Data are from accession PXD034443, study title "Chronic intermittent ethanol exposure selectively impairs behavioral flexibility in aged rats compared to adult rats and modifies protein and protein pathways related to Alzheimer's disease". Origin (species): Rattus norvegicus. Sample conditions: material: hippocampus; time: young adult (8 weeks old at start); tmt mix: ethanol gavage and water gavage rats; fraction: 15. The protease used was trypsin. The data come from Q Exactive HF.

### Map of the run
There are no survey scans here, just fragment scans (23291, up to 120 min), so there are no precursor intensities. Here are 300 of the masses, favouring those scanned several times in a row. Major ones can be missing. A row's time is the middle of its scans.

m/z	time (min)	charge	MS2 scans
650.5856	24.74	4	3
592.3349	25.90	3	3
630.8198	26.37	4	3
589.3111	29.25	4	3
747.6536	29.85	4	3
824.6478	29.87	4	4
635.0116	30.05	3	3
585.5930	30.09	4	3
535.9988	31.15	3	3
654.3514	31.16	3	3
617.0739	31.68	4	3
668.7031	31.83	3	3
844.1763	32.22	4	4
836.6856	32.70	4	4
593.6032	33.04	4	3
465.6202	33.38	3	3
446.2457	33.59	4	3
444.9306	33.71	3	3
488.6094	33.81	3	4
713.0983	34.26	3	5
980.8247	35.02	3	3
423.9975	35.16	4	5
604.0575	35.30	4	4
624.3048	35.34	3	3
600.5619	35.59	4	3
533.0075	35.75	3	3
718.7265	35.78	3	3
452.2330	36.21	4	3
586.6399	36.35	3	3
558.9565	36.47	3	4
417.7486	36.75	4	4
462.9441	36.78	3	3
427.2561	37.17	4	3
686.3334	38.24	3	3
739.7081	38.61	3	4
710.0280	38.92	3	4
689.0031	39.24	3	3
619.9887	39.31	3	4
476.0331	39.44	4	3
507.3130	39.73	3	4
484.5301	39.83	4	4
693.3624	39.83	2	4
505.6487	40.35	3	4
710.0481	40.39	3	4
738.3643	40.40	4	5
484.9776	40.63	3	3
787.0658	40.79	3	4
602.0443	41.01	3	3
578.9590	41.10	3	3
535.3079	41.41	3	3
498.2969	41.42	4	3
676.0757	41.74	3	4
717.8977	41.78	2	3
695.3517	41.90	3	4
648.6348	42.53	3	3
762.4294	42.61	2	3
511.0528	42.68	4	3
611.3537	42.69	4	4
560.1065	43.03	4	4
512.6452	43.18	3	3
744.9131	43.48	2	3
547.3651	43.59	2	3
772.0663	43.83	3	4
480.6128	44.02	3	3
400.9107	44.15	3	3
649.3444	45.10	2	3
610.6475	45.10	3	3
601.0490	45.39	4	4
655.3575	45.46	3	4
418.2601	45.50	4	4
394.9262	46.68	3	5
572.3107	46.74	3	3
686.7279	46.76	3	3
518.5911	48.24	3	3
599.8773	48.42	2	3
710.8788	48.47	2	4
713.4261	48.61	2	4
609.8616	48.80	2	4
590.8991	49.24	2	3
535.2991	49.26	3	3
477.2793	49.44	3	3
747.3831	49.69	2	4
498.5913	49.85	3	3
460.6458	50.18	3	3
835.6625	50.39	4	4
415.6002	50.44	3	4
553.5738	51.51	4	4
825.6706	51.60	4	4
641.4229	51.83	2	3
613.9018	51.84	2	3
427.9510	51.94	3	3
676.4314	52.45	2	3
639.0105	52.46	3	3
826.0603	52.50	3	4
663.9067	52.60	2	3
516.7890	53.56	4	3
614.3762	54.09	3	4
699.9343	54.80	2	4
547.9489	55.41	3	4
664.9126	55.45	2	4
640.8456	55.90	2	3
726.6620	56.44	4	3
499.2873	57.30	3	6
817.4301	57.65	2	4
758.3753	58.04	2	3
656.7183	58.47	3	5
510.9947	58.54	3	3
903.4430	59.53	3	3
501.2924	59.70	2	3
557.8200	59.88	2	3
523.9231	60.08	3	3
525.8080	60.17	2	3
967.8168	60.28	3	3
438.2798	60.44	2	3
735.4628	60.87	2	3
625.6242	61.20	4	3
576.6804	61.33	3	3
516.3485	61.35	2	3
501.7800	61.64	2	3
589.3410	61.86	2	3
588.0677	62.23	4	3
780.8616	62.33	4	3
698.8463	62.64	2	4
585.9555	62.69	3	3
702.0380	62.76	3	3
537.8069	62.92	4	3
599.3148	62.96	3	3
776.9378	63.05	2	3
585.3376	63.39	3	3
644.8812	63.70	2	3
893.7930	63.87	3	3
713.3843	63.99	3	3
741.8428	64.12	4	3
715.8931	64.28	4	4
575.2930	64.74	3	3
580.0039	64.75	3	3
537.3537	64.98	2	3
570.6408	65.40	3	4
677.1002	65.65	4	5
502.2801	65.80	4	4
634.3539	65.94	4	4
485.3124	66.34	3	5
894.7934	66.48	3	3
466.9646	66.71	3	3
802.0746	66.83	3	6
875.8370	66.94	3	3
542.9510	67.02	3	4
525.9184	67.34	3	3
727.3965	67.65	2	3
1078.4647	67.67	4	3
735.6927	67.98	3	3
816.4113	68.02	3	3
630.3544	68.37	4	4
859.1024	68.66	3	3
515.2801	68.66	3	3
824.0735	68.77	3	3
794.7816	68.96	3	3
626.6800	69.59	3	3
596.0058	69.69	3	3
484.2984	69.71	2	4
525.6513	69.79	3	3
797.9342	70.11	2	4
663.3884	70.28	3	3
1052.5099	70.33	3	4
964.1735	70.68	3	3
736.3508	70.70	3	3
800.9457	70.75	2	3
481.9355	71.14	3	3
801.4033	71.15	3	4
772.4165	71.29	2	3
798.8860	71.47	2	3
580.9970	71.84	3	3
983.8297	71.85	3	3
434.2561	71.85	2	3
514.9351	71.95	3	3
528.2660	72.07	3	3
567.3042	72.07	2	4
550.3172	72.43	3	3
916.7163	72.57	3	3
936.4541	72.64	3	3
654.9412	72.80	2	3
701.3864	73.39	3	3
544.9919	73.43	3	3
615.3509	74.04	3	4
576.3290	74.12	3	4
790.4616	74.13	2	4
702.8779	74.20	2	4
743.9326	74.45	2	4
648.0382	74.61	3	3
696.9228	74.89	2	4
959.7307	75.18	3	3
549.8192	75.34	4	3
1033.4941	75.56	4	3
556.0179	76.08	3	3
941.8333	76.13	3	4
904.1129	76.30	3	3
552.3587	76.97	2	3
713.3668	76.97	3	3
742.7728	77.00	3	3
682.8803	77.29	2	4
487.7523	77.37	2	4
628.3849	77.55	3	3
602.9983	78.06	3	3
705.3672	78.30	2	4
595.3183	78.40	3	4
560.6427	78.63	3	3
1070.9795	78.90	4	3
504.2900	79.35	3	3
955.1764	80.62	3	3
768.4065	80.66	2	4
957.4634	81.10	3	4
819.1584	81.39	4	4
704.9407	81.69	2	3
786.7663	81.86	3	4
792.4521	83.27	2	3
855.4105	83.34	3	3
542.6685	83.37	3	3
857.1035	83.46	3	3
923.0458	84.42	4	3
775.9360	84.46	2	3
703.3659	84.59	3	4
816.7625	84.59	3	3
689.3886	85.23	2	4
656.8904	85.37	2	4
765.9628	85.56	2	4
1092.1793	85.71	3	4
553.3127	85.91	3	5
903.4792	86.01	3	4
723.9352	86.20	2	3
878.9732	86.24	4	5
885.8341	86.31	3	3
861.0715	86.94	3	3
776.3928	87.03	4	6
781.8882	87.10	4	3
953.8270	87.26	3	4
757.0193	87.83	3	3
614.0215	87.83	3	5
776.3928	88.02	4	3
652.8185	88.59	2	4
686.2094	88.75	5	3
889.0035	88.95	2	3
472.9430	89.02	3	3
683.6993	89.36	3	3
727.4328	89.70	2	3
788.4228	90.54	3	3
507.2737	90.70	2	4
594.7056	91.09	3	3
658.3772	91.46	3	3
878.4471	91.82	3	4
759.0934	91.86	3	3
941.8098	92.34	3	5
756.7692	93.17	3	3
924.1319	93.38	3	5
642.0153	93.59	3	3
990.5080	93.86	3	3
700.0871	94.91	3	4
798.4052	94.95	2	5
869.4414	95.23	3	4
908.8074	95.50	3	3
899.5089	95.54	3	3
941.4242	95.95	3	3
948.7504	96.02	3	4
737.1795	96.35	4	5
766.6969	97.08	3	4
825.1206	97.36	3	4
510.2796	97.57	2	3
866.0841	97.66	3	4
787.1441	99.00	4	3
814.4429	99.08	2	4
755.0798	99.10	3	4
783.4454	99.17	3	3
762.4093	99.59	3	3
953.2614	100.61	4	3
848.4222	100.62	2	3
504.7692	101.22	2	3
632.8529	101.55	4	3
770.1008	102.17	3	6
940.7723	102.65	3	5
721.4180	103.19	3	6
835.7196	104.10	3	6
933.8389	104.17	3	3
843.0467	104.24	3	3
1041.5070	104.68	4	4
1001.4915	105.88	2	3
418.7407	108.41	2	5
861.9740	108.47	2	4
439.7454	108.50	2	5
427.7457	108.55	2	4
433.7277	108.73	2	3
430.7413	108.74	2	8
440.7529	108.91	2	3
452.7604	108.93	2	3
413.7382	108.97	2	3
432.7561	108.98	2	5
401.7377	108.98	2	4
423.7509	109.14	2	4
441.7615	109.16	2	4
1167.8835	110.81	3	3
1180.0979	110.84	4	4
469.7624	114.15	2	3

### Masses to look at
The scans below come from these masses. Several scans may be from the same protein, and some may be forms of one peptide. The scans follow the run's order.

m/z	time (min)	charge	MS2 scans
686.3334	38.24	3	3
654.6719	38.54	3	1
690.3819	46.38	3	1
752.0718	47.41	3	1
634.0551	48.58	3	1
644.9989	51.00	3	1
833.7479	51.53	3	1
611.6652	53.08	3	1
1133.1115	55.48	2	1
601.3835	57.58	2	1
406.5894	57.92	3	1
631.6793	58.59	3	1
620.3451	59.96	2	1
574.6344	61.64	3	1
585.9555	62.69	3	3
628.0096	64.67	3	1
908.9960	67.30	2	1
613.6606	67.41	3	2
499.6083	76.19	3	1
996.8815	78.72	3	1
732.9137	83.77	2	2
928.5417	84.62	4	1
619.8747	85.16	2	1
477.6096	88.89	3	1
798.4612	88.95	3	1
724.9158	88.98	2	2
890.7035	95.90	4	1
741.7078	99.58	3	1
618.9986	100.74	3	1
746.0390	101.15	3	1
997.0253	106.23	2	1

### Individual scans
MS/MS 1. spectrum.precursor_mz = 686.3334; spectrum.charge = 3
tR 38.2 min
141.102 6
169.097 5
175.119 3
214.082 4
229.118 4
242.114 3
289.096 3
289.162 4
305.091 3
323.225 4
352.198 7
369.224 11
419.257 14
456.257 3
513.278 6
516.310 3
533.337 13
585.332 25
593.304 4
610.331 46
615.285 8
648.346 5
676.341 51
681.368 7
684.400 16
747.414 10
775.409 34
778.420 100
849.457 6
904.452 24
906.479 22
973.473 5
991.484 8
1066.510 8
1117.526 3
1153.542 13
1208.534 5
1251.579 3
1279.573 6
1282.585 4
Labelled peaks: y1 (175.119), y3 (369.224), y4 (456.257), y5 (513.278), y6 (610.331), y7 (681.368), y8 (778.420), y9 (849.457), y10 (906.479), y11 (1066.510), y12 (1153.542), y13 (1282.585), b2 (419.257), b3 (516.310), b4 (676.341), b5 (775.409), b6 (904.452), b7 (991.484), b9 (1208.534), b10 (1279.573), y3-NH3 (352.198), y6-NH3 (593.304), b7-H2O (973.473), a4 (648.346), a5 (747.414), a10 (1251.579), int AP-CO (141.102), int AP (169.097), int VE (229.118), int PGS (242.114), int C(+57.02)GA (289.096), int SC(+57.02)G (305.091)
ID: (+304.21)-GGPC(+57.02)VESC(+57.02)GAPAPGSPPR (prob. 99%)

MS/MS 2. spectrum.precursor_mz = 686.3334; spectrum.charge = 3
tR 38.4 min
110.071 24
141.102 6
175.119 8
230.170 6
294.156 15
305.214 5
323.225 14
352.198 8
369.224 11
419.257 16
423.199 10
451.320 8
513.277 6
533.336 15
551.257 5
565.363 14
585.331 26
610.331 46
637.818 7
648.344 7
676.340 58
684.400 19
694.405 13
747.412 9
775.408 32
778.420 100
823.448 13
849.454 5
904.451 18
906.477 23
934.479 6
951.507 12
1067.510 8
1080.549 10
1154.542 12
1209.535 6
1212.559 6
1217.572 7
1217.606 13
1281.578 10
Same precursor as scan 1 and at about the same time. Recurring here: scan 1's b6, y1, y3, y5, y6, y8, y9 and y10.
Labelled peaks: y1 (175.119), y3 (369.224), y5 (513.277), y6 (610.331), y8 (778.420), y9 (849.454), y10 (906.477), b2 (419.257), b4 (676.340), b5 (775.408), b6 (904.451), y3-NH3 (352.198), a4 (648.344), a5 (747.412), cleaved tag (305.214)
ID: (+304.21)-GGPC(+57.02)VESC(+57.02)GAPAPGSPPR (prob. 99%)

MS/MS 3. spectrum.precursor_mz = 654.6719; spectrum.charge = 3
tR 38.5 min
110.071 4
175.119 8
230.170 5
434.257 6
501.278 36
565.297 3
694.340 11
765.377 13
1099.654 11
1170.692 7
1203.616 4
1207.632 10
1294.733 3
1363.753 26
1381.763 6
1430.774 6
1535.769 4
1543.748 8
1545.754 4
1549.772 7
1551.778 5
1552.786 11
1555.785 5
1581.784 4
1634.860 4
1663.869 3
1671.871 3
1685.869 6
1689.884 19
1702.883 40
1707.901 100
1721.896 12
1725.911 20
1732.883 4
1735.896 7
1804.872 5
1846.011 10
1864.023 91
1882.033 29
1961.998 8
Labelled peaks: y1 (175.119), y5 (501.278), b1 (434.257), b2 (565.297), b3 (694.340), b4 (765.377), b6 (1294.733), y8-H3PO4 (1099.654), y9-H3PO4 (1170.692), y11-H3PO4 (1430.774), b7-H3PO4 (1363.753), parent (1961.998)
ID: (+304.21)-EMEAPK(+304.21)S(+79.97)PGTAR (prob. 99%)

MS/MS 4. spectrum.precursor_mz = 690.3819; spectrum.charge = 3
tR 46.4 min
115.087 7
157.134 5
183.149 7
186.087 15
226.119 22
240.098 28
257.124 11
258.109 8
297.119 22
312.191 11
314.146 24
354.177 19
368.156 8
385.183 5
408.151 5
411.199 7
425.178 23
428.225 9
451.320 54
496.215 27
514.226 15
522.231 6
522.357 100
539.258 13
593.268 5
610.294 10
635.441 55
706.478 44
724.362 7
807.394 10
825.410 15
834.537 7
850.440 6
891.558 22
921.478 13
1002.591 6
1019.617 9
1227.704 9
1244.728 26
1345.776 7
Labelled peaks: y1 (451.320), y2 (522.357), y3 (635.441), y4 (706.478), y5 (834.537), y6 (891.558), y7 (1019.617), y9 (1244.728), y10 (1345.776), b2 (258.109), b5 (514.226), b7 (724.362), b8 (825.410), y7-NH3 (1002.591), y9-NH3 (1227.704), b2-H2O (240.098), b3-H2O (297.119), b4-H2O (425.178), b5-H2O (496.215), b6-H2O (593.268), b8-H2O (807.394), int QG (186.087), int PQ (226.119), int QQ (257.124), int PIT (312.191), int QGQ (314.146), int PQQ (354.177), int QGQA (385.183), int PQQG (411.199), int PQQGQ (539.258), int PQQGQA (610.294)
ID: EQGQAPITPQQGQALAK(+304.21) (prob. 99%)

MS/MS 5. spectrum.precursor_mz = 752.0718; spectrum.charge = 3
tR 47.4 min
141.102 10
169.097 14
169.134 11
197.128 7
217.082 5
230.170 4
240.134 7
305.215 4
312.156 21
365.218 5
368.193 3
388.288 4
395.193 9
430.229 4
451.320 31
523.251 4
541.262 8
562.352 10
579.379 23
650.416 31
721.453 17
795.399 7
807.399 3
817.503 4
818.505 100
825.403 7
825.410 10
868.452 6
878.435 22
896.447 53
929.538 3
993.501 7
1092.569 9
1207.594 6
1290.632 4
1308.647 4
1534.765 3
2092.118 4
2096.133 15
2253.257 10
Labelled peaks: y1 (451.320), y2 (579.379), y3 (650.416), y4 (721.453), y5 (818.505), b9 (825.410), b10 (896.447), b11 (993.501), b12 (1092.569), b13 (1207.594), b14 (1308.647), y2-NH3 (562.352), y6-NH3 (929.538), b9-H2O (807.399), b10-H2O (878.435), b14-H2O (1290.632), a10 (868.452), int AP-CO (141.102), int AP (169.097), int PV-CO (169.134), int PV (197.128), int DT (217.082), int PAA (240.134), int PVD (312.156), int PGPL (365.218), int QPAA (368.193), int PVDTQ (541.262), cleaved tag (305.215)
ID: TPGPLSSQGAPVDTQPAAQK(+304.21) (prob. 99%)

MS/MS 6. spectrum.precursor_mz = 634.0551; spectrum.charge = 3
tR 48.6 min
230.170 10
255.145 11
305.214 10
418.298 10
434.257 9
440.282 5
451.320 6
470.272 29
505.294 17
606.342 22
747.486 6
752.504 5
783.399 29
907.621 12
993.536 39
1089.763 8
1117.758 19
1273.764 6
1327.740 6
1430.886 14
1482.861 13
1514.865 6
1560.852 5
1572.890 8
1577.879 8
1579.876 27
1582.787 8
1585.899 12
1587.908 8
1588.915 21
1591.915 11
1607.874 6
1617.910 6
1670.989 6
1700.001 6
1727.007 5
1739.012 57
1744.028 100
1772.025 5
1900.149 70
Labelled peaks: y4 (470.272), y7 (783.399), y9 (993.536), y11 (1482.861), b1 (418.298), b3 (907.621), b5 (1117.758), b8 (1430.886), y2-NH3 (255.145), a5 (1089.763), parent (1900.149), cleaved tag (305.214)
ID: (+304.21)-LGK(+304.21)PIPSEPTPR (prob. 90%)

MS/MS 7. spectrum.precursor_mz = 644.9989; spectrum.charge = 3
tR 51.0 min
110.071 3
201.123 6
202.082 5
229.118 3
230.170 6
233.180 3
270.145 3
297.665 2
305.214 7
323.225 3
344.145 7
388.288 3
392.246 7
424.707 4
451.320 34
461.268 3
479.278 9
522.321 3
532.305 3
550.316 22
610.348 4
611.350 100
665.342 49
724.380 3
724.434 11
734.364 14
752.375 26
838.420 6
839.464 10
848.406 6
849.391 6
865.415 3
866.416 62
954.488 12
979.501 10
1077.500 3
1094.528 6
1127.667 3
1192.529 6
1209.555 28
Labelled peaks: y1 (451.320), y2 (611.350), y3 (724.434), y4 (839.464), y5 (954.488), b1 (392.246), b2 (479.278), b3 (550.316), b4 (665.342), b5 (752.375), b6 (866.416), b7 (979.501), b8 (1094.528), b9 (1209.555), y2-NH3²⁺ (297.665), b2-H2O (461.268), b3-H2O (532.305), b5-H2O (734.364), b6-H2O (848.406), b6-NH3 (849.391), b8-NH3 (1077.500), b9-NH3 (1192.529), a3 (522.321), a5 (724.380), a6 (838.420), int LD-CO (201.123), int SN (202.082), int LD (229.118), int LDD (344.145), cleaved tag (305.214)
ID: (+304.21)-SSADSNLDDIC(+57.02)K(+304.21) (prob. 99%)

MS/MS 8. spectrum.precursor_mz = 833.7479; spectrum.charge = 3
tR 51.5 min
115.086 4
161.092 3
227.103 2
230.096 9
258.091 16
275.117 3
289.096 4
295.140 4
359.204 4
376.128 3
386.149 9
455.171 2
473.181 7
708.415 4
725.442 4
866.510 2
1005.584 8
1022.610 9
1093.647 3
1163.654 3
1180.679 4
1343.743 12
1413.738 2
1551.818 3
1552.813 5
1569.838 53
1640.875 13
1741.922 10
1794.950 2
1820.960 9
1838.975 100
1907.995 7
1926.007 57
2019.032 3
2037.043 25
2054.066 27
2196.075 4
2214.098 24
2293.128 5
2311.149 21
Labelled peaks: y3 (359.204), y6 (725.442), y9 (1022.610), y10 (1093.647), y11 (1180.679), y12 (1343.743), y14 (1569.838), y15 (1640.875), y16 (1741.922), y17 (1838.975), y18 (1926.007), y19 (2054.066), y20 (2214.098), y21 (2311.149), y6-NH3 (708.415), y9-NH3 (1005.584), y11-NH3 (1163.654), y14-H2O (1551.818), y14-NH3 (1552.813), y17-H2O (1820.960), y18-H2O (1907.995), y19-NH3 (2037.043), y20-H2O (2196.075), y21-H2O (2293.128), a2 (161.092), int PE (227.103), int PC(+57.02)-CO (230.096), int PC(+57.02) (258.091), int C(+57.02)Q (289.096), int C(+57.02)QS (376.128), int PC(+57.02)Q (386.149), int SPC(+57.02)Q (473.181)
ID: TSPC(+57.02)QSPTAPEYSAPSLPIRPSR (prob. 99%)

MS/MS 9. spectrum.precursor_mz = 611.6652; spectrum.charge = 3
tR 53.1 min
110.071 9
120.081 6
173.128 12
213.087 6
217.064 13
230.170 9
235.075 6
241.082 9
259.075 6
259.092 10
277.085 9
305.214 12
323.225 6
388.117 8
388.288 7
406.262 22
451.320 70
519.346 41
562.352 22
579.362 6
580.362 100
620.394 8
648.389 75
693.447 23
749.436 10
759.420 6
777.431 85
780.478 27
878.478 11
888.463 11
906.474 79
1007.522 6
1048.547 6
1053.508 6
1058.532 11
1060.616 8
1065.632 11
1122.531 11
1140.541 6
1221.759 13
Labelled peaks: y1 (451.320), y2 (580.362), y3 (693.447), y4 (780.478), b1 (406.262), b2 (519.346), b3 (648.389), b4 (777.431), b5 (906.474), b6 (1053.508), b7 (1140.541), y2-H2O (562.352), b4-H2O (759.420), b5-H2O (888.463), b7-H2O (1122.531), a3 (620.394), a4 (749.436), a5 (878.478), int M(+15.99)S-H2O (217.064), int M(+15.99)S (235.075), int EE-H2O (241.082), int EM(+15.99)-H2O (259.075), int EE (259.092), int EM(+15.99) (277.085), cleaved tag (305.214)
ID: (+304.21)-TLEEEM(+15.99)SLEK(+304.21) (prob. 99%)

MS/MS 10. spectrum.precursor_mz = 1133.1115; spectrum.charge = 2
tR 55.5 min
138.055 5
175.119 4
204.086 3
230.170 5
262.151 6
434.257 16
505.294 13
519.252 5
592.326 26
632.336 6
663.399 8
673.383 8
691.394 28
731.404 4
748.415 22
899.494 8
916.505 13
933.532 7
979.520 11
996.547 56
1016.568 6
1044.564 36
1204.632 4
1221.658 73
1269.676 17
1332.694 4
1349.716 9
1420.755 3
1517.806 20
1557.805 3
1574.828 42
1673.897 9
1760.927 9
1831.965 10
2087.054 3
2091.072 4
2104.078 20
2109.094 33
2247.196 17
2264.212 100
Labelled peaks: y1 (175.119), y2 (262.151), y4 (519.252), y5 (632.336), y6 (731.404), y8 (899.494), y9 (996.547), y11 (1221.658), y12 (1349.716), y13 (1420.755), y14 (1517.806), y15 (1574.828), y16 (1673.897), y17 (1760.927), y18 (1831.965), b1 (434.257), b2 (505.294), b3 (592.326), b4 (691.394), b5 (748.415), b7 (916.505), b8 (1044.564), b10 (1269.676), y9-NH3 (979.520), y11-NH3 (1204.632), y12-NH3 (1332.694), y15-NH3 (1557.805), b4-H2O (673.383), a4 (663.399), a8 (1016.568)
ID: (+304.21)-EASVGPAQPQPPAVIQESR (prob. 99%)

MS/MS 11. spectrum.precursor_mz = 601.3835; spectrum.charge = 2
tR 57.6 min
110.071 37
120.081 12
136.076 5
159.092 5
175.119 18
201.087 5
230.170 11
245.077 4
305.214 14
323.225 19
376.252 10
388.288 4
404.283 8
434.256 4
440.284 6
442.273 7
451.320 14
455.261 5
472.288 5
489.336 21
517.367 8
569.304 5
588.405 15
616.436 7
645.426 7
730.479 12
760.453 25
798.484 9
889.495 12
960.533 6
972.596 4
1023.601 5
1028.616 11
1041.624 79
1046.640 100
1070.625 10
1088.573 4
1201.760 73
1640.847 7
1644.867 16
Labelled peaks: y1 (175.119), y4 (472.288), y7 (798.484), b1 (404.283), b2 (517.367), b3 (616.436), b4 (730.479), y4-NH3 (455.261), y5-NH3 (569.304), parent (1201.760), cleaved tag (305.214)
ID: (+304.21)-VLVNPSLR (prob. 90%)

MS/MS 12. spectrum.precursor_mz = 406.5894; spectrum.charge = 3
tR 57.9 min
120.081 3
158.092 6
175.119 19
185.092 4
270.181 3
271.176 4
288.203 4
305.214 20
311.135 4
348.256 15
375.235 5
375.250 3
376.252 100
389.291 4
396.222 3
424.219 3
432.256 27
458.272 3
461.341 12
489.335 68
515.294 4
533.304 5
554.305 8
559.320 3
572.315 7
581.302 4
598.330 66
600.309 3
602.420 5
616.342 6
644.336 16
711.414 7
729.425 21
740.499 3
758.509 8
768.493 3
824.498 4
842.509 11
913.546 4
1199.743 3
Labelled peaks: y1 (175.119), y2 (288.203), y3 (375.235), y4 (432.256), y5 (533.304), y6 (616.342), y7 (729.425), y8 (842.509), b1 (376.252), b2 (489.335), b3 (602.420), y1-NH3 (158.092), y2-NH3 (271.176), y5-H2O (515.294), y6-H2O (598.330), y7-H2O (711.414), y8-H2O (824.498), b5-H2O (768.493), a1 (348.256), a2 (461.341), int T(-18.01)T (185.092), cleaved tag (305.214)
ID: (+304.21)-ALLT(-18.01)TGSLR (prob. 85%)

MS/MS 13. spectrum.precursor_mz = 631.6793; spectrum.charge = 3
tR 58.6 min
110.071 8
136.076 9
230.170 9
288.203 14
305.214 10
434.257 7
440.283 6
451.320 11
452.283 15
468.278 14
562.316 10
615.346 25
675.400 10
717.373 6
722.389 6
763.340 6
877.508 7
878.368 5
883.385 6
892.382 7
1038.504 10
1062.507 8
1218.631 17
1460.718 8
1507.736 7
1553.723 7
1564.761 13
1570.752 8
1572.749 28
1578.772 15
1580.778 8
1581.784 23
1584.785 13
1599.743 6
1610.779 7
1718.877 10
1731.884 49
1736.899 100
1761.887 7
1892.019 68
Labelled peaks: y1 (451.320), y7 (1218.631), b1 (434.257), b2 (562.316), b3 (675.400), b6 (1038.504), imm Y (136.076), cleaved tag (305.214)
ID: (+304.21)-EQIPEDQLYK(+304.21) with a sodium ion in place of a proton (+21.982 Da); the site is not settled (prob. 40%)

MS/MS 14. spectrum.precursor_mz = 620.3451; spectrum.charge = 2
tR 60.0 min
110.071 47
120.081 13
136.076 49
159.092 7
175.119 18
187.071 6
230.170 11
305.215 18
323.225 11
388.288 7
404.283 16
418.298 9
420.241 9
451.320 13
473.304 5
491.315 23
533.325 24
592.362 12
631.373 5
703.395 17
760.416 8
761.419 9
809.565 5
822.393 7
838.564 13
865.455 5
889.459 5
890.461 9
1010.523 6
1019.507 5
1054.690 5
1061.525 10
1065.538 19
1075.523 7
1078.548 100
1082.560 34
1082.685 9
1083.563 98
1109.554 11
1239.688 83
Labelled peaks: y1 (175.119), y6 (822.393), b1 (418.298), b4 (865.455), parent (1239.688), imm W (159.092), cleaved tag (305.215)
ID: (+304.21)-IC(+57.02)WTVTR (prob. 90%)

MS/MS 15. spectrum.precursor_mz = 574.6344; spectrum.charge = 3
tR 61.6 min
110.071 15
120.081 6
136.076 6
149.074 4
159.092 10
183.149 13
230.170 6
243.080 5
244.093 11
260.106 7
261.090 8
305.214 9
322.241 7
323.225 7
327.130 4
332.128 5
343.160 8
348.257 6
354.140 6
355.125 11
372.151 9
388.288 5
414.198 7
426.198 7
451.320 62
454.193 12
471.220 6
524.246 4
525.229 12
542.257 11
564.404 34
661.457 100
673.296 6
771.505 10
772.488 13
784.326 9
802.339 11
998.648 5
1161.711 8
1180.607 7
Labelled peaks: y1 (451.320), y2 (564.404), y3 (661.457), b2 (244.093), b4 (372.151), b5 (471.220), b6 (542.257), b7 (673.296), b8 (802.339), y4-H2O (771.505), y4-NH3 (772.488), b4-H2O (354.140), b4-NH3 (355.125), b5-NH3 (454.193), b6-H2O (524.246), b6-NH3 (525.229), b8-H2O (784.326), int ME-H2O (243.080), int MQ (260.106), int ME (261.090), int AME (332.128), int DGAV (343.160), cleaved tag (305.214)
ID: QDGAVAMEMQPLK(+304.21) (prob. 99%)

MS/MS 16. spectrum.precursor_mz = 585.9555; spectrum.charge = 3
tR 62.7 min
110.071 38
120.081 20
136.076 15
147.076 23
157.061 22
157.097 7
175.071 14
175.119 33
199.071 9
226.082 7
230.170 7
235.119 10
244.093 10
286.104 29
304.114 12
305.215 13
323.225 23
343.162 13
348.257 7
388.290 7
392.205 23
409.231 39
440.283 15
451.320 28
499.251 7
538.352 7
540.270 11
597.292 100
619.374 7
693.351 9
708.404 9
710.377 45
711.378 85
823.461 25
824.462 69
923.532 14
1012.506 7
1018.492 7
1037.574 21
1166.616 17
Labelled peaks: y1 (175.119), y3 (409.231), y4 (540.270), y5 (597.292), y6 (710.377), y7 (823.461), b2 (175.071), b3 (304.114), y3-NH3 (392.205), y6-NH3 (693.351), b2-H2O (157.061), b3-H2O (286.104), a2 (147.076), int GV (157.097), int EN-H2O (226.082), int PH (235.119), int EN (244.093), int VEN (343.162), int NVIL (440.283), imm H (110.071)
ID: SSEMGVENVILGMPHR (prob. 99%)

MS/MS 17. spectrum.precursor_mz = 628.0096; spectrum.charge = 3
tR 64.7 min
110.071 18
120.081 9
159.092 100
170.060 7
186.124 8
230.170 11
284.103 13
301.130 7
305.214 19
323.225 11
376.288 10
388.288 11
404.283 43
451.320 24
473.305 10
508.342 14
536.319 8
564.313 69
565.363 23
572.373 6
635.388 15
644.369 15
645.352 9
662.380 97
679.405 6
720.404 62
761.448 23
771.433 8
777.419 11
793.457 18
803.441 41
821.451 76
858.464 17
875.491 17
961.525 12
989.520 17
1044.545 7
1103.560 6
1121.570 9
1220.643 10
Labelled peaks: y1 (451.320), y2 (508.342), y3 (565.363), y4 (662.380), y5 (761.448), y6 (875.491), b1 (404.283), b2 (564.313), b4 (720.404), b5 (821.451), b7 (1121.570), b8 (1220.643), y4-H2O (644.369), y4-NH3 (645.352), y6-NH3 (858.464), y7-NH3 (1044.545), b5-H2O (803.441), b6-H2O (989.520), b7-H2O (1103.560), a1 (376.288), a2 (536.319), a3 (635.388), a5 (793.457), int WN (301.130), imm W (159.092), cleaved tag (305.214)
ID: (+304.21)-VC(+57.02)VGTWNVN(-17.03)GGK(+304.21) (prob. 75%)

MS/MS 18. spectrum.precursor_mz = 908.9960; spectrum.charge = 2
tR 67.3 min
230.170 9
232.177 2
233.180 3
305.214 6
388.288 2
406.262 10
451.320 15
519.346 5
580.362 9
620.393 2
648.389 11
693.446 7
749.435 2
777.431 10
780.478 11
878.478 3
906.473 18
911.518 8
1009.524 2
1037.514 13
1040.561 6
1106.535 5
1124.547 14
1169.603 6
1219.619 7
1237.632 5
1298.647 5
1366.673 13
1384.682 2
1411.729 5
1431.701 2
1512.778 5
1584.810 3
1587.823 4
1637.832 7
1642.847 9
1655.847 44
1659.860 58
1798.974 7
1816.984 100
Against scan 9, the neutral mass is about 16.00 Da lighter. The peaks in common include that scan's b2, b3, b4, b5, y1, y2, y3 and y4. Shifted by that mass: that scan's b6 to 1037.514, b7 to 1124.547.
Labelled peaks: y1 (451.320), y2 (580.362), y3 (693.446), y4 (780.478), y5 (911.518), y6 (1040.561), y7 (1169.603), y8 (1298.647), y9 (1411.729), b1 (406.262), b2 (519.346), b3 (648.389), b4 (777.431), b5 (906.473), b6 (1037.514), b7 (1124.547), b8 (1237.632), b9 (1366.673), b7-H2O (1106.535), b8-H2O (1219.619), a3 (620.393), a4 (749.435), a5 (878.478), a6 (1009.524), parent (1816.984), cleaved tag (305.214)
ID: (+304.21)-TLEEEMSLEK(+304.21) (prob. 99%)

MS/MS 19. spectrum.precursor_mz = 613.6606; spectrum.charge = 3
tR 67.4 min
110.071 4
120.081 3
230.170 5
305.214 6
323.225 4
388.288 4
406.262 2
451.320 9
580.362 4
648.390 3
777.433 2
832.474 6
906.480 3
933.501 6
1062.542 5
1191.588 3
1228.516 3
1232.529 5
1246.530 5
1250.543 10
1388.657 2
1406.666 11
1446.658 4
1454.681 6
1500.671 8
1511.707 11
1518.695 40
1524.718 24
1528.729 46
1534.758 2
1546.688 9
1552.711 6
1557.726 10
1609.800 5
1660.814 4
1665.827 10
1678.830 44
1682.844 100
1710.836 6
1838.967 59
Labelled peaks: no assignments
ID: unassigned

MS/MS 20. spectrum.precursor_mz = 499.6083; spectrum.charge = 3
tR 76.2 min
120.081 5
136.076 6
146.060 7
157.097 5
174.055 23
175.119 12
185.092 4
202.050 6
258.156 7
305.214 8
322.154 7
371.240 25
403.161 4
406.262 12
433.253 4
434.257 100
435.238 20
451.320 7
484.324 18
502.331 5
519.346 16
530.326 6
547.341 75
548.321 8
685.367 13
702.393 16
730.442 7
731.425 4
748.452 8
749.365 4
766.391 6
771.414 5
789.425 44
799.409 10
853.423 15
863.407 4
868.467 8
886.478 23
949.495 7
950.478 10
Labelled peaks: y1 (175.119), y2 (322.154), y3 (435.238), y4 (548.321), y5 (766.391), y6 (853.423), y7 (950.478), b1 (434.257), b2 (547.341), b4 (731.425), b5 (949.495), y2-CH4SO (258.156), y3-CH4SO (371.240), y4-CH4SO (484.324), y5-CH4SO (702.393), y5-NH3 (749.365), y6-CH4SO (789.425), y7-CH4SO (886.478), a1 (406.262), a2 (519.346), int PS-CO (157.097), int PS (185.092), int PSW(+31.99) (403.161), cleaved tag (305.214)
ID: (+304.21)-ELPSW(+31.99)ILM(+15.99)R (prob. 90%)

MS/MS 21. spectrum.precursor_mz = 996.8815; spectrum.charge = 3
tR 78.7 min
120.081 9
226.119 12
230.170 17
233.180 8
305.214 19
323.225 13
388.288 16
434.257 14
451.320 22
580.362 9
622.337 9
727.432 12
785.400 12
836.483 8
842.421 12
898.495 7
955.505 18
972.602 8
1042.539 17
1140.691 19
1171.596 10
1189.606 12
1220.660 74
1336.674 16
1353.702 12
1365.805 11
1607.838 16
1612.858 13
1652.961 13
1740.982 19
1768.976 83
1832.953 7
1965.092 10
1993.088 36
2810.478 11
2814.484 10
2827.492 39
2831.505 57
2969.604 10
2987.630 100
Labelled peaks: y1 (451.320), y2 (580.362), y3 (727.432), y5 (898.495), y8 (1220.660), y9 (1652.961), b1 (434.257), b3 (622.337), b4 (785.400), b5 (842.421), b6 (955.505), b7 (1042.539), b8 (1189.606), b9 (1336.674), b10 (1768.976), b8-H2O (1171.596), a10 (1740.982), int PQ (226.119), imm F (120.081), cleaved tag (305.214)
ID: (+304.21)-ETSYGLSFFK(+304.21)PQPGNFEK(+304.21) (prob. 99%)

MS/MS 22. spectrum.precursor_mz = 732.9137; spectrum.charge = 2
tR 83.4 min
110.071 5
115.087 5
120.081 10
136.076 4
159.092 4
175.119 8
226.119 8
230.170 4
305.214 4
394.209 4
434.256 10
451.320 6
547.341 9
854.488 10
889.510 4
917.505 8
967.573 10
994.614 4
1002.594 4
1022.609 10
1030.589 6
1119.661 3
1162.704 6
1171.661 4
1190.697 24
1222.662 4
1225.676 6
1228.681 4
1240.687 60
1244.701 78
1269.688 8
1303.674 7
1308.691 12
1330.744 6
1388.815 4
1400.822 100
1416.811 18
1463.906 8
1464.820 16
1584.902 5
Compared with scan 20, this peptide measures about 31.99 Da lighter. Recurring here: that scan's b1, b2 and y1. Moved by the same mass: that scan's b5 to 917.505.
Labelled peaks: y1 (175.119), b1 (434.256), b2 (547.341), b5 (917.505), b6 (1030.589), y7-CH4SO (854.488), y8-CH4SO (967.573), a5 (889.510), a6 (1002.594), parent (1464.820), imm W (159.092), cleaved tag (305.214)
ID: (+304.21)-ELPSWILM(+15.99)R (prob. 90%)

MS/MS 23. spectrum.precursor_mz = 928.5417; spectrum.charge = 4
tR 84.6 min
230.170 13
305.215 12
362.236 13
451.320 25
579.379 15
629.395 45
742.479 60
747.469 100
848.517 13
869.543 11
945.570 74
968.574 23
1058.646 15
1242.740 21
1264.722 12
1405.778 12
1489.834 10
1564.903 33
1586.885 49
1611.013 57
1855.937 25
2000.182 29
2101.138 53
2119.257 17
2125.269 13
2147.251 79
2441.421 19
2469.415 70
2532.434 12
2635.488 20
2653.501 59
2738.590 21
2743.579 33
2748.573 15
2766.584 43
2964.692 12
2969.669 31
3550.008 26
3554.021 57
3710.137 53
Labelled peaks: no assignments
ID: unidentified

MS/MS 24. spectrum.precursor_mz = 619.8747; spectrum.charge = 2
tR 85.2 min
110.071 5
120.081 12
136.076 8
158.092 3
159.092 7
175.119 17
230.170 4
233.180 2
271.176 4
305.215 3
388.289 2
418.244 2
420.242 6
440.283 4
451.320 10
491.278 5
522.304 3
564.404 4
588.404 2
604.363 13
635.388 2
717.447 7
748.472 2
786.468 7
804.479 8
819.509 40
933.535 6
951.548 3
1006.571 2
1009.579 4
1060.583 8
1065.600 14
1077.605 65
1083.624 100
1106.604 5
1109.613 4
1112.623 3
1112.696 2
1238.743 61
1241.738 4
Labelled peaks: y1 (175.119), y4 (522.304), y5 (635.388), y6 (748.472), y7 (819.509), b1 (420.242), b2 (491.278), b3 (604.363), b4 (717.447), b5 (804.479), b6 (951.548), y1-NH3 (158.092), y2-NH3 (271.176), y3-NH3 (418.244), b5-H2O (786.468), b6-H2O (933.535), parent (1238.743), imm F (120.081), cleaved tag (305.215)
ID: (+304.21)-DALISFLR (prob. 99%)

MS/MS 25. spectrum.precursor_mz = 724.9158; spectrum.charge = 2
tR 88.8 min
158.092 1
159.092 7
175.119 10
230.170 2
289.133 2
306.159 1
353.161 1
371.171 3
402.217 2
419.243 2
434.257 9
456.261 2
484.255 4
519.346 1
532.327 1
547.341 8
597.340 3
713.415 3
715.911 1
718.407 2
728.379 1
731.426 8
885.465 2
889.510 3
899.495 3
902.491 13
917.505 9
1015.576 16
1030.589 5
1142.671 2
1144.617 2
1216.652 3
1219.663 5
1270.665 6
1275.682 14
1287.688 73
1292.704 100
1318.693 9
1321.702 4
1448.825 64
Relative to scan 22, the neutral mass is about 16.00 Da lighter. The peaks in common include that scan's b1, b2, b5, b6 and y1.
Labelled peaks: y1 (175.119), y2 (306.159), y3 (419.243), y4 (532.327), y5 (718.407), y7 (902.491), y8 (1015.576), b1 (434.257), b2 (547.341), b4 (731.426), b5 (917.505), b6 (1030.589), y1-NH3 (158.092), y2-NH3 (289.133), y3-NH3 (402.217), y7-NH3 (885.465), b4-H2O (713.415), b5-H2O (899.495), a2 (519.346), a5 (889.510), parent-H2O²⁺ (715.911), parent (1448.825), int PSW-H2O (353.161), int PSW (371.171), int LPSW (484.255), int PSWIL (597.340), int PSWILM (728.379), imm W (159.092)
ID: (+304.21)-ELPSWILMR (prob. 99%)

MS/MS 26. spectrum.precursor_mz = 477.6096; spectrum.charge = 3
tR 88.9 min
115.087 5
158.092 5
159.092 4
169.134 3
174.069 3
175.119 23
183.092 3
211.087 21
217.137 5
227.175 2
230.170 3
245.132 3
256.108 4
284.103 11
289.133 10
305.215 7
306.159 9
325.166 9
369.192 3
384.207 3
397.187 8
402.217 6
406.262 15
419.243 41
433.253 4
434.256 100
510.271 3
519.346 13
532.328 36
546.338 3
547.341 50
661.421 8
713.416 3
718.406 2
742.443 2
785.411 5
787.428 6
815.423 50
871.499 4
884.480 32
Compared with scan 25, this peptide measures about 18.01 Da lighter. The peaks in common include that scan's b1, b2, y1, y2, y3, y4 and y5. Shifted by that mass: that scan's b4 to 713.416, y7 to 884.480.
Labelled peaks: y1 (175.119), y2 (306.159), y3 (419.243), y4 (532.328), y5 (718.406), y6 (787.428), y7 (884.480), b1 (434.256), b2 (547.341), b4 (713.416), y1-NH3 (158.092), y2-NH3 (289.133), y3-NH3 (402.217), a1 (406.262), a2 (519.346), int LM-CO (217.137), int IL (227.175), int LM (245.132), int S(-18.01)W (256.108), int S(-18.01)WI (369.192), imm W (159.092), cleaved tag (305.215)
ID: (+304.21)-ELPS(-18.01)WILMR (prob. 90%)

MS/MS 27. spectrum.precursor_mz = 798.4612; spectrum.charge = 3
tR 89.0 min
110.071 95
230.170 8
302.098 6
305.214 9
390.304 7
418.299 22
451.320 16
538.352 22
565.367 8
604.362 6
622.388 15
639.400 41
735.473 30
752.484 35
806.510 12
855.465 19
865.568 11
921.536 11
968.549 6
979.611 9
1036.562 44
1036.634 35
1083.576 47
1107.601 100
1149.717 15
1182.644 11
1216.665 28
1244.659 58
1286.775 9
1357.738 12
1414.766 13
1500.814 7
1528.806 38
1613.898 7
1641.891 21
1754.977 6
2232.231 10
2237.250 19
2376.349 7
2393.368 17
Labelled peaks: y1 (451.320), y2 (538.352), y3 (639.400), y4 (752.484), y5 (865.568), y6 (979.611), y7 (1036.634), y8 (1149.717), y9 (1286.775), b1 (418.299), b2 (565.367), b3 (622.388), b4 (735.473), b5 (806.510), b6 (921.536), b7 (1036.562), b8 (1107.601), b9 (1244.659), b10 (1357.738), b11 (1414.766), b12 (1528.806), b13 (1641.891), b14 (1754.977), a1 (390.304), a9 (1216.665), a12 (1500.814), a13 (1613.898), parent (2393.368), int ADD (302.098), imm H (110.071), cleaved tag (305.214)
ID: (+304.21)-IFGIADDAHIGNLLTSK(+304.21) (prob. 99%)

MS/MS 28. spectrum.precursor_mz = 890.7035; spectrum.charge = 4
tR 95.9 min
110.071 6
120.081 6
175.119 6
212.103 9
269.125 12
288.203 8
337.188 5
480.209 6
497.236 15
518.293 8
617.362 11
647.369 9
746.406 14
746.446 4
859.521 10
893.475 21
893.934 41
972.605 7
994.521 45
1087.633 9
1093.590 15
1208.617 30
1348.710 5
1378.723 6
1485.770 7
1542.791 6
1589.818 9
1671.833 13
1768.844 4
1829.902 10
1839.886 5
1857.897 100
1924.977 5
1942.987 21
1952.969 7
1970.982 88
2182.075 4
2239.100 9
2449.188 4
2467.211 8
Labelled peaks: y1 (175.119), y2 (288.203), y4 (518.293), y5 (617.362), y6 (746.406), y7 (893.475), y8 (994.521), y9 (1093.590), y10 (1208.617), y12 (1378.723), y14 (1589.818), b3 (647.369), b5 (859.521), b6 (972.605), b7 (1087.633), b9 (1348.710), b10 (1485.770), b11 (1542.791), b12 (1671.833), b13²⁺ (893.934), b14 (1857.897), b15 (1970.982), b17 (2182.075), b18 (2239.100), b20 (2467.211), b13-H2O (1768.844), b14-H2O (1839.886), b15-H2O (1952.969), b20-H2O (2449.188), a14 (1829.902), a15 (1942.987), int PN (212.103), int PNG (269.125), int PNGLD (497.236), imm H (110.071), imm F (120.081)
ID: (+304.21)-QVDVLIDTC(+57.02)HGEDALPNGLDVTFEVTELR (prob. 99%)

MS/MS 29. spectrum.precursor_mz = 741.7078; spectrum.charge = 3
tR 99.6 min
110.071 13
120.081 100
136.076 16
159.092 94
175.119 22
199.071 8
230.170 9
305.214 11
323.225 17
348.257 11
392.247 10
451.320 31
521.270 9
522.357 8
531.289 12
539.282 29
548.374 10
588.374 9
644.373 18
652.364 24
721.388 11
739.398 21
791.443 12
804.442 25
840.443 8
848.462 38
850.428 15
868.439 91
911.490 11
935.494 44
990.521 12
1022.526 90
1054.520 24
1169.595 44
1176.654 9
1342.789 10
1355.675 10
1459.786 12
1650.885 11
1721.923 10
Labelled peaks: y1 (175.119), y4 (531.289), y5 (644.373), y6 (791.443), y7 (848.462), y8 (935.494), y9 (1022.526), y10 (1169.595), y11 (1355.675), b1 (392.247), b2 (539.282), b3 (652.364), b4 (739.398), b5 (868.439), b6 (1054.520), b2-H2O (521.270), b4-H2O (721.388), b5-CH4SO (804.442), b5-H2O (850.428), b6-CH4SO (990.521), a5 (840.443), imm F (120.081), imm W (159.092), cleaved tag (305.214)
ID: (+304.21)-SM(+15.99)LSEWFSSGFLNLER (prob. 99%)

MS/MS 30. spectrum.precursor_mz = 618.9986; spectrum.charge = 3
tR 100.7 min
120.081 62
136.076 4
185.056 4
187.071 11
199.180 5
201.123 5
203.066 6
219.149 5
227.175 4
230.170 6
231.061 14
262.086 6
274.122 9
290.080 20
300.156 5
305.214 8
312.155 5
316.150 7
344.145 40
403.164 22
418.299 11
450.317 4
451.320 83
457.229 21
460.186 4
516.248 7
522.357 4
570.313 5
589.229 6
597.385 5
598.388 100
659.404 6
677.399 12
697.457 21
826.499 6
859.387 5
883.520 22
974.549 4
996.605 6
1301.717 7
Labelled peaks: y1 (451.320), y2 (598.388), y3 (697.457), y4 (826.499), y5 (883.520), y6 (996.605), b2 (231.061), b3 (344.145), b4 (457.229), b5 (570.313), b7 (859.387), a2 (203.066), a3 (316.150), int GE (187.071), int II-CO (199.180), int II (227.175), int C(+57.02)E-CO (262.086), int IC(+57.02) (274.122), int C(+57.02)E (290.080), int EIG (300.156), int IC(+57.02)E (403.164), int C(+57.02)EIG (460.186), int IIC(+57.02)E (516.248), imm F (120.081), cleaved tag (305.214)
ID: DDIIIC(+57.02)EIGEVFK(+304.21) (prob. 99%)

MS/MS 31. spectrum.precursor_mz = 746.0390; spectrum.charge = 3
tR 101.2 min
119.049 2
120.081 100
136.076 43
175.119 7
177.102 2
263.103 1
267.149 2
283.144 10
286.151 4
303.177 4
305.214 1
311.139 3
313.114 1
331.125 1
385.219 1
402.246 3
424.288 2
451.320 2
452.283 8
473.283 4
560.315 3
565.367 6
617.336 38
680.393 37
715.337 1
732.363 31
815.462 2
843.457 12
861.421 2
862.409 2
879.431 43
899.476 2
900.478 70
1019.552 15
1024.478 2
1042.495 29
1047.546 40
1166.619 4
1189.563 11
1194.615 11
Labelled peaks: y1 (175.119), y2 (303.177), y3 (402.246), y4 (473.283), y5 (560.315), y6 (617.336), y7 (732.363), y8 (879.431), y9 (1042.495), y10 (1189.563), b1 (452.283), b2 (565.367), b3 (680.393), b4 (843.457), b5 (900.478), b6 (1047.546), b7 (1194.615), y2-NH3 (286.151), y3-NH3 (385.219), y7-NH3 (715.337), y8-H2O (861.421), y8-NH3 (862.409), y9-H2O (1024.478), a1 (424.288), a4 (815.462), a6 (1019.552), a7 (1166.619), int FD (263.103), int FY-CO (283.144), int FY (311.139), int DGSA (331.125), imm F (120.081), imm Y (136.076), cleaved tag (305.214)
ID: (+304.21)-FLDYGFFYFDGSAVQR (prob. 99%)

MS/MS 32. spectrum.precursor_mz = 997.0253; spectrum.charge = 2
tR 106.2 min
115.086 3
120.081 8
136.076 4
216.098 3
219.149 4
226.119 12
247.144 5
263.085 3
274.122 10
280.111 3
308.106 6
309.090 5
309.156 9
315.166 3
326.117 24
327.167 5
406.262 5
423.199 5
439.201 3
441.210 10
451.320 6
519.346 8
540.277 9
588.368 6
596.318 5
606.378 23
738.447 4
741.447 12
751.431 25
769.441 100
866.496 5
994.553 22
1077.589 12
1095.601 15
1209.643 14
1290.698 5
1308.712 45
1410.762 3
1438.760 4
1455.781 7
Labelled peaks: y2 (326.117), y3 (439.201), b1 (406.262), b2 (519.346), b3 (606.378), b4 (769.441), b5 (866.496), b6 (994.553), b7 (1095.601), b8 (1209.643), b9 (1308.712), b10 (1455.781), y2-H2O (308.106), b3-H2O (588.368), b4-H2O (751.431), b7-H2O (1077.589), b9-H2O (1290.698), b10-NH3 (1438.760), a4 (741.447), int TN (216.098), int VF-CO (219.149), int PQ (226.119), int VF (247.144), int IC(+57.02) (274.122), int PQT-H2O (309.156), int TNV (315.166), int PQT (327.167), int PQTN (441.210), int PQTNV (540.277), imm F (120.081), imm Y (136.076)
ID: (+304.21)-TLSYPQTNVFVIC(+57.02)F (prob. 99%)

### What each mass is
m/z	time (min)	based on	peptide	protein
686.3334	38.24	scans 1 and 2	(+304.21)-GGPC(+57.02)VESC(+57.02)GAPAPGSPPR	Camkk2
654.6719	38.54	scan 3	(+304.21)-EMEAPK(+304.21)S(+79.97)PGTAR	Synj1
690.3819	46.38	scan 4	EQGQAPITPQQGQALAK(+304.21)	Rhog
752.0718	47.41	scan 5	TPGPLSSQGAPVDTQPAAQK(+304.21)	Synj1
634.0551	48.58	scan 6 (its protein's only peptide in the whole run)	(+304.21)-LGK(+304.21)PIPSEPTPR	Zfr2 (rests on one peptide)
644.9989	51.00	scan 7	(+304.21)-SSADSNLDDIC(+57.02)K(+304.21)	Washc5
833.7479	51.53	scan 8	TSPC(+57.02)QSPTAPEYSAPSLPIRPSR	Synj1
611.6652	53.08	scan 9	(+304.21)-TLEEEM(+15.99)SLEK(+304.21)	Synj1
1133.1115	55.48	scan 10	(+304.21)-EASVGPAQPQPPAVIQESR	Ogdhl
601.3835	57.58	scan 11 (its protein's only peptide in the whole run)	(+304.21)-VLVNPSLR	Pdf (rests on one peptide)
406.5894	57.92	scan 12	(+304.21)-ALLT(-18.01)TGSLR	Synj1
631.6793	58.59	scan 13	(+304.21)-EQIPEDQLYK(+304.21), carrying a sodium ion in place of a proton (+21.982 Da) at an undetermined site (only a guess)	Atp2b3, if the peptide is right
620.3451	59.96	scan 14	(+304.21)-IC(+57.02)WTVTR	Dpy19l1
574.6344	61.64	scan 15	QDGAVAMEMQPLK(+304.21)	Atp2b3
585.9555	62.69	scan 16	SSEMGVENVILGMPHR	Ogdhl
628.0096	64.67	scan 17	(+304.21)-VC(+57.02)VGTWNVN(-17.03)GGK(+304.21) (uncertain)	Synj1, if the peptide is right
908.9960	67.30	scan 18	(+304.21)-TLEEEMSLEK(+304.21)	Synj1
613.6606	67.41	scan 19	unknown	-
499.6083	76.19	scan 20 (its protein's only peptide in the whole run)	(+304.21)-ELPSW(+31.99)ILM(+15.99)R	Atp5mf (rests on one peptide)
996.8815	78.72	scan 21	(+304.21)-ETSYGLSFFK(+304.21)PQPGNFEK(+304.21)	Samm50
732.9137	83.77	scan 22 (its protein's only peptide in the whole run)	(+304.21)-ELPSWILM(+15.99)R	Atp5mf (rests on one peptide)
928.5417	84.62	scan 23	unknown	-
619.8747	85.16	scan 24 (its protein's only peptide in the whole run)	(+304.21)-DALISFLR	Npl (rests on one peptide)
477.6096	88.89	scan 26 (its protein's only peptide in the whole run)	(+304.21)-ELPS(-18.01)WILMR	Atp5mf (rests on one peptide)
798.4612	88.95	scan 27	(+304.21)-IFGIADDAHIGNLLTSK(+304.21)	Dpy19l1
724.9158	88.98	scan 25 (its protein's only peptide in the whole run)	(+304.21)-ELPSWILMR	Atp5mf (rests on one peptide)
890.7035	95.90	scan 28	(+304.21)-QVDVLIDTC(+57.02)HGEDALPNGLDVTFEVTELR	Samm50
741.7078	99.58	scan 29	(+304.21)-SM(+15.99)LSEWFSSGFLNLER	Mlycd
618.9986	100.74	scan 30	DDIIIC(+57.02)EIGEVFK(+304.21)	Samm50
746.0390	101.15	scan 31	(+304.21)-FLDYGFFYFDGSAVQR	Synj1
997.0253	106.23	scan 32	(+304.21)-TLSYPQTNVFVIC(+57.02)F	Rhog

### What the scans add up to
- Scans 3, 5, 8, 9, 12, 18 and 31: 6 peptides of Synaptojanin-1 (Synj1, Q62910). These scans cover residues 358-373, 495-503, 976-985, 1048-1070, 1075-1094 and 1154-1165 of its 1574 residues. Scan 17 may belong here too.
- Scans 4 and 32: 2 peptides of Rho-related GTP-binding protein RhoG (Rhog, Q32PX6). These scans cover residues 69-82 and 131-147 of its 191 residues.
- Scans 10 and 16: 2 peptides of 2-oxoglutarate dehydrogenase-like, mitochondrial (Ogdhl, D3ZQD3). These scans cover residues 80-98 and 284-299 of its 1010 residues.
- Scans 14 and 27: 2 peptides of Protein C-mannosyl-transferase DPY19L1 (Dpy19l1, D4AD75). These scans cover residues 204-210 and 432-448 of its 746 residues.
- Scans 21, 28 and 30: 3 peptides of Sorting and assembly machinery component 50 homolog (Samm50, Q6AXV4). These scans cover residues 60-72, 98-126 and 169-186 of its 469 residues.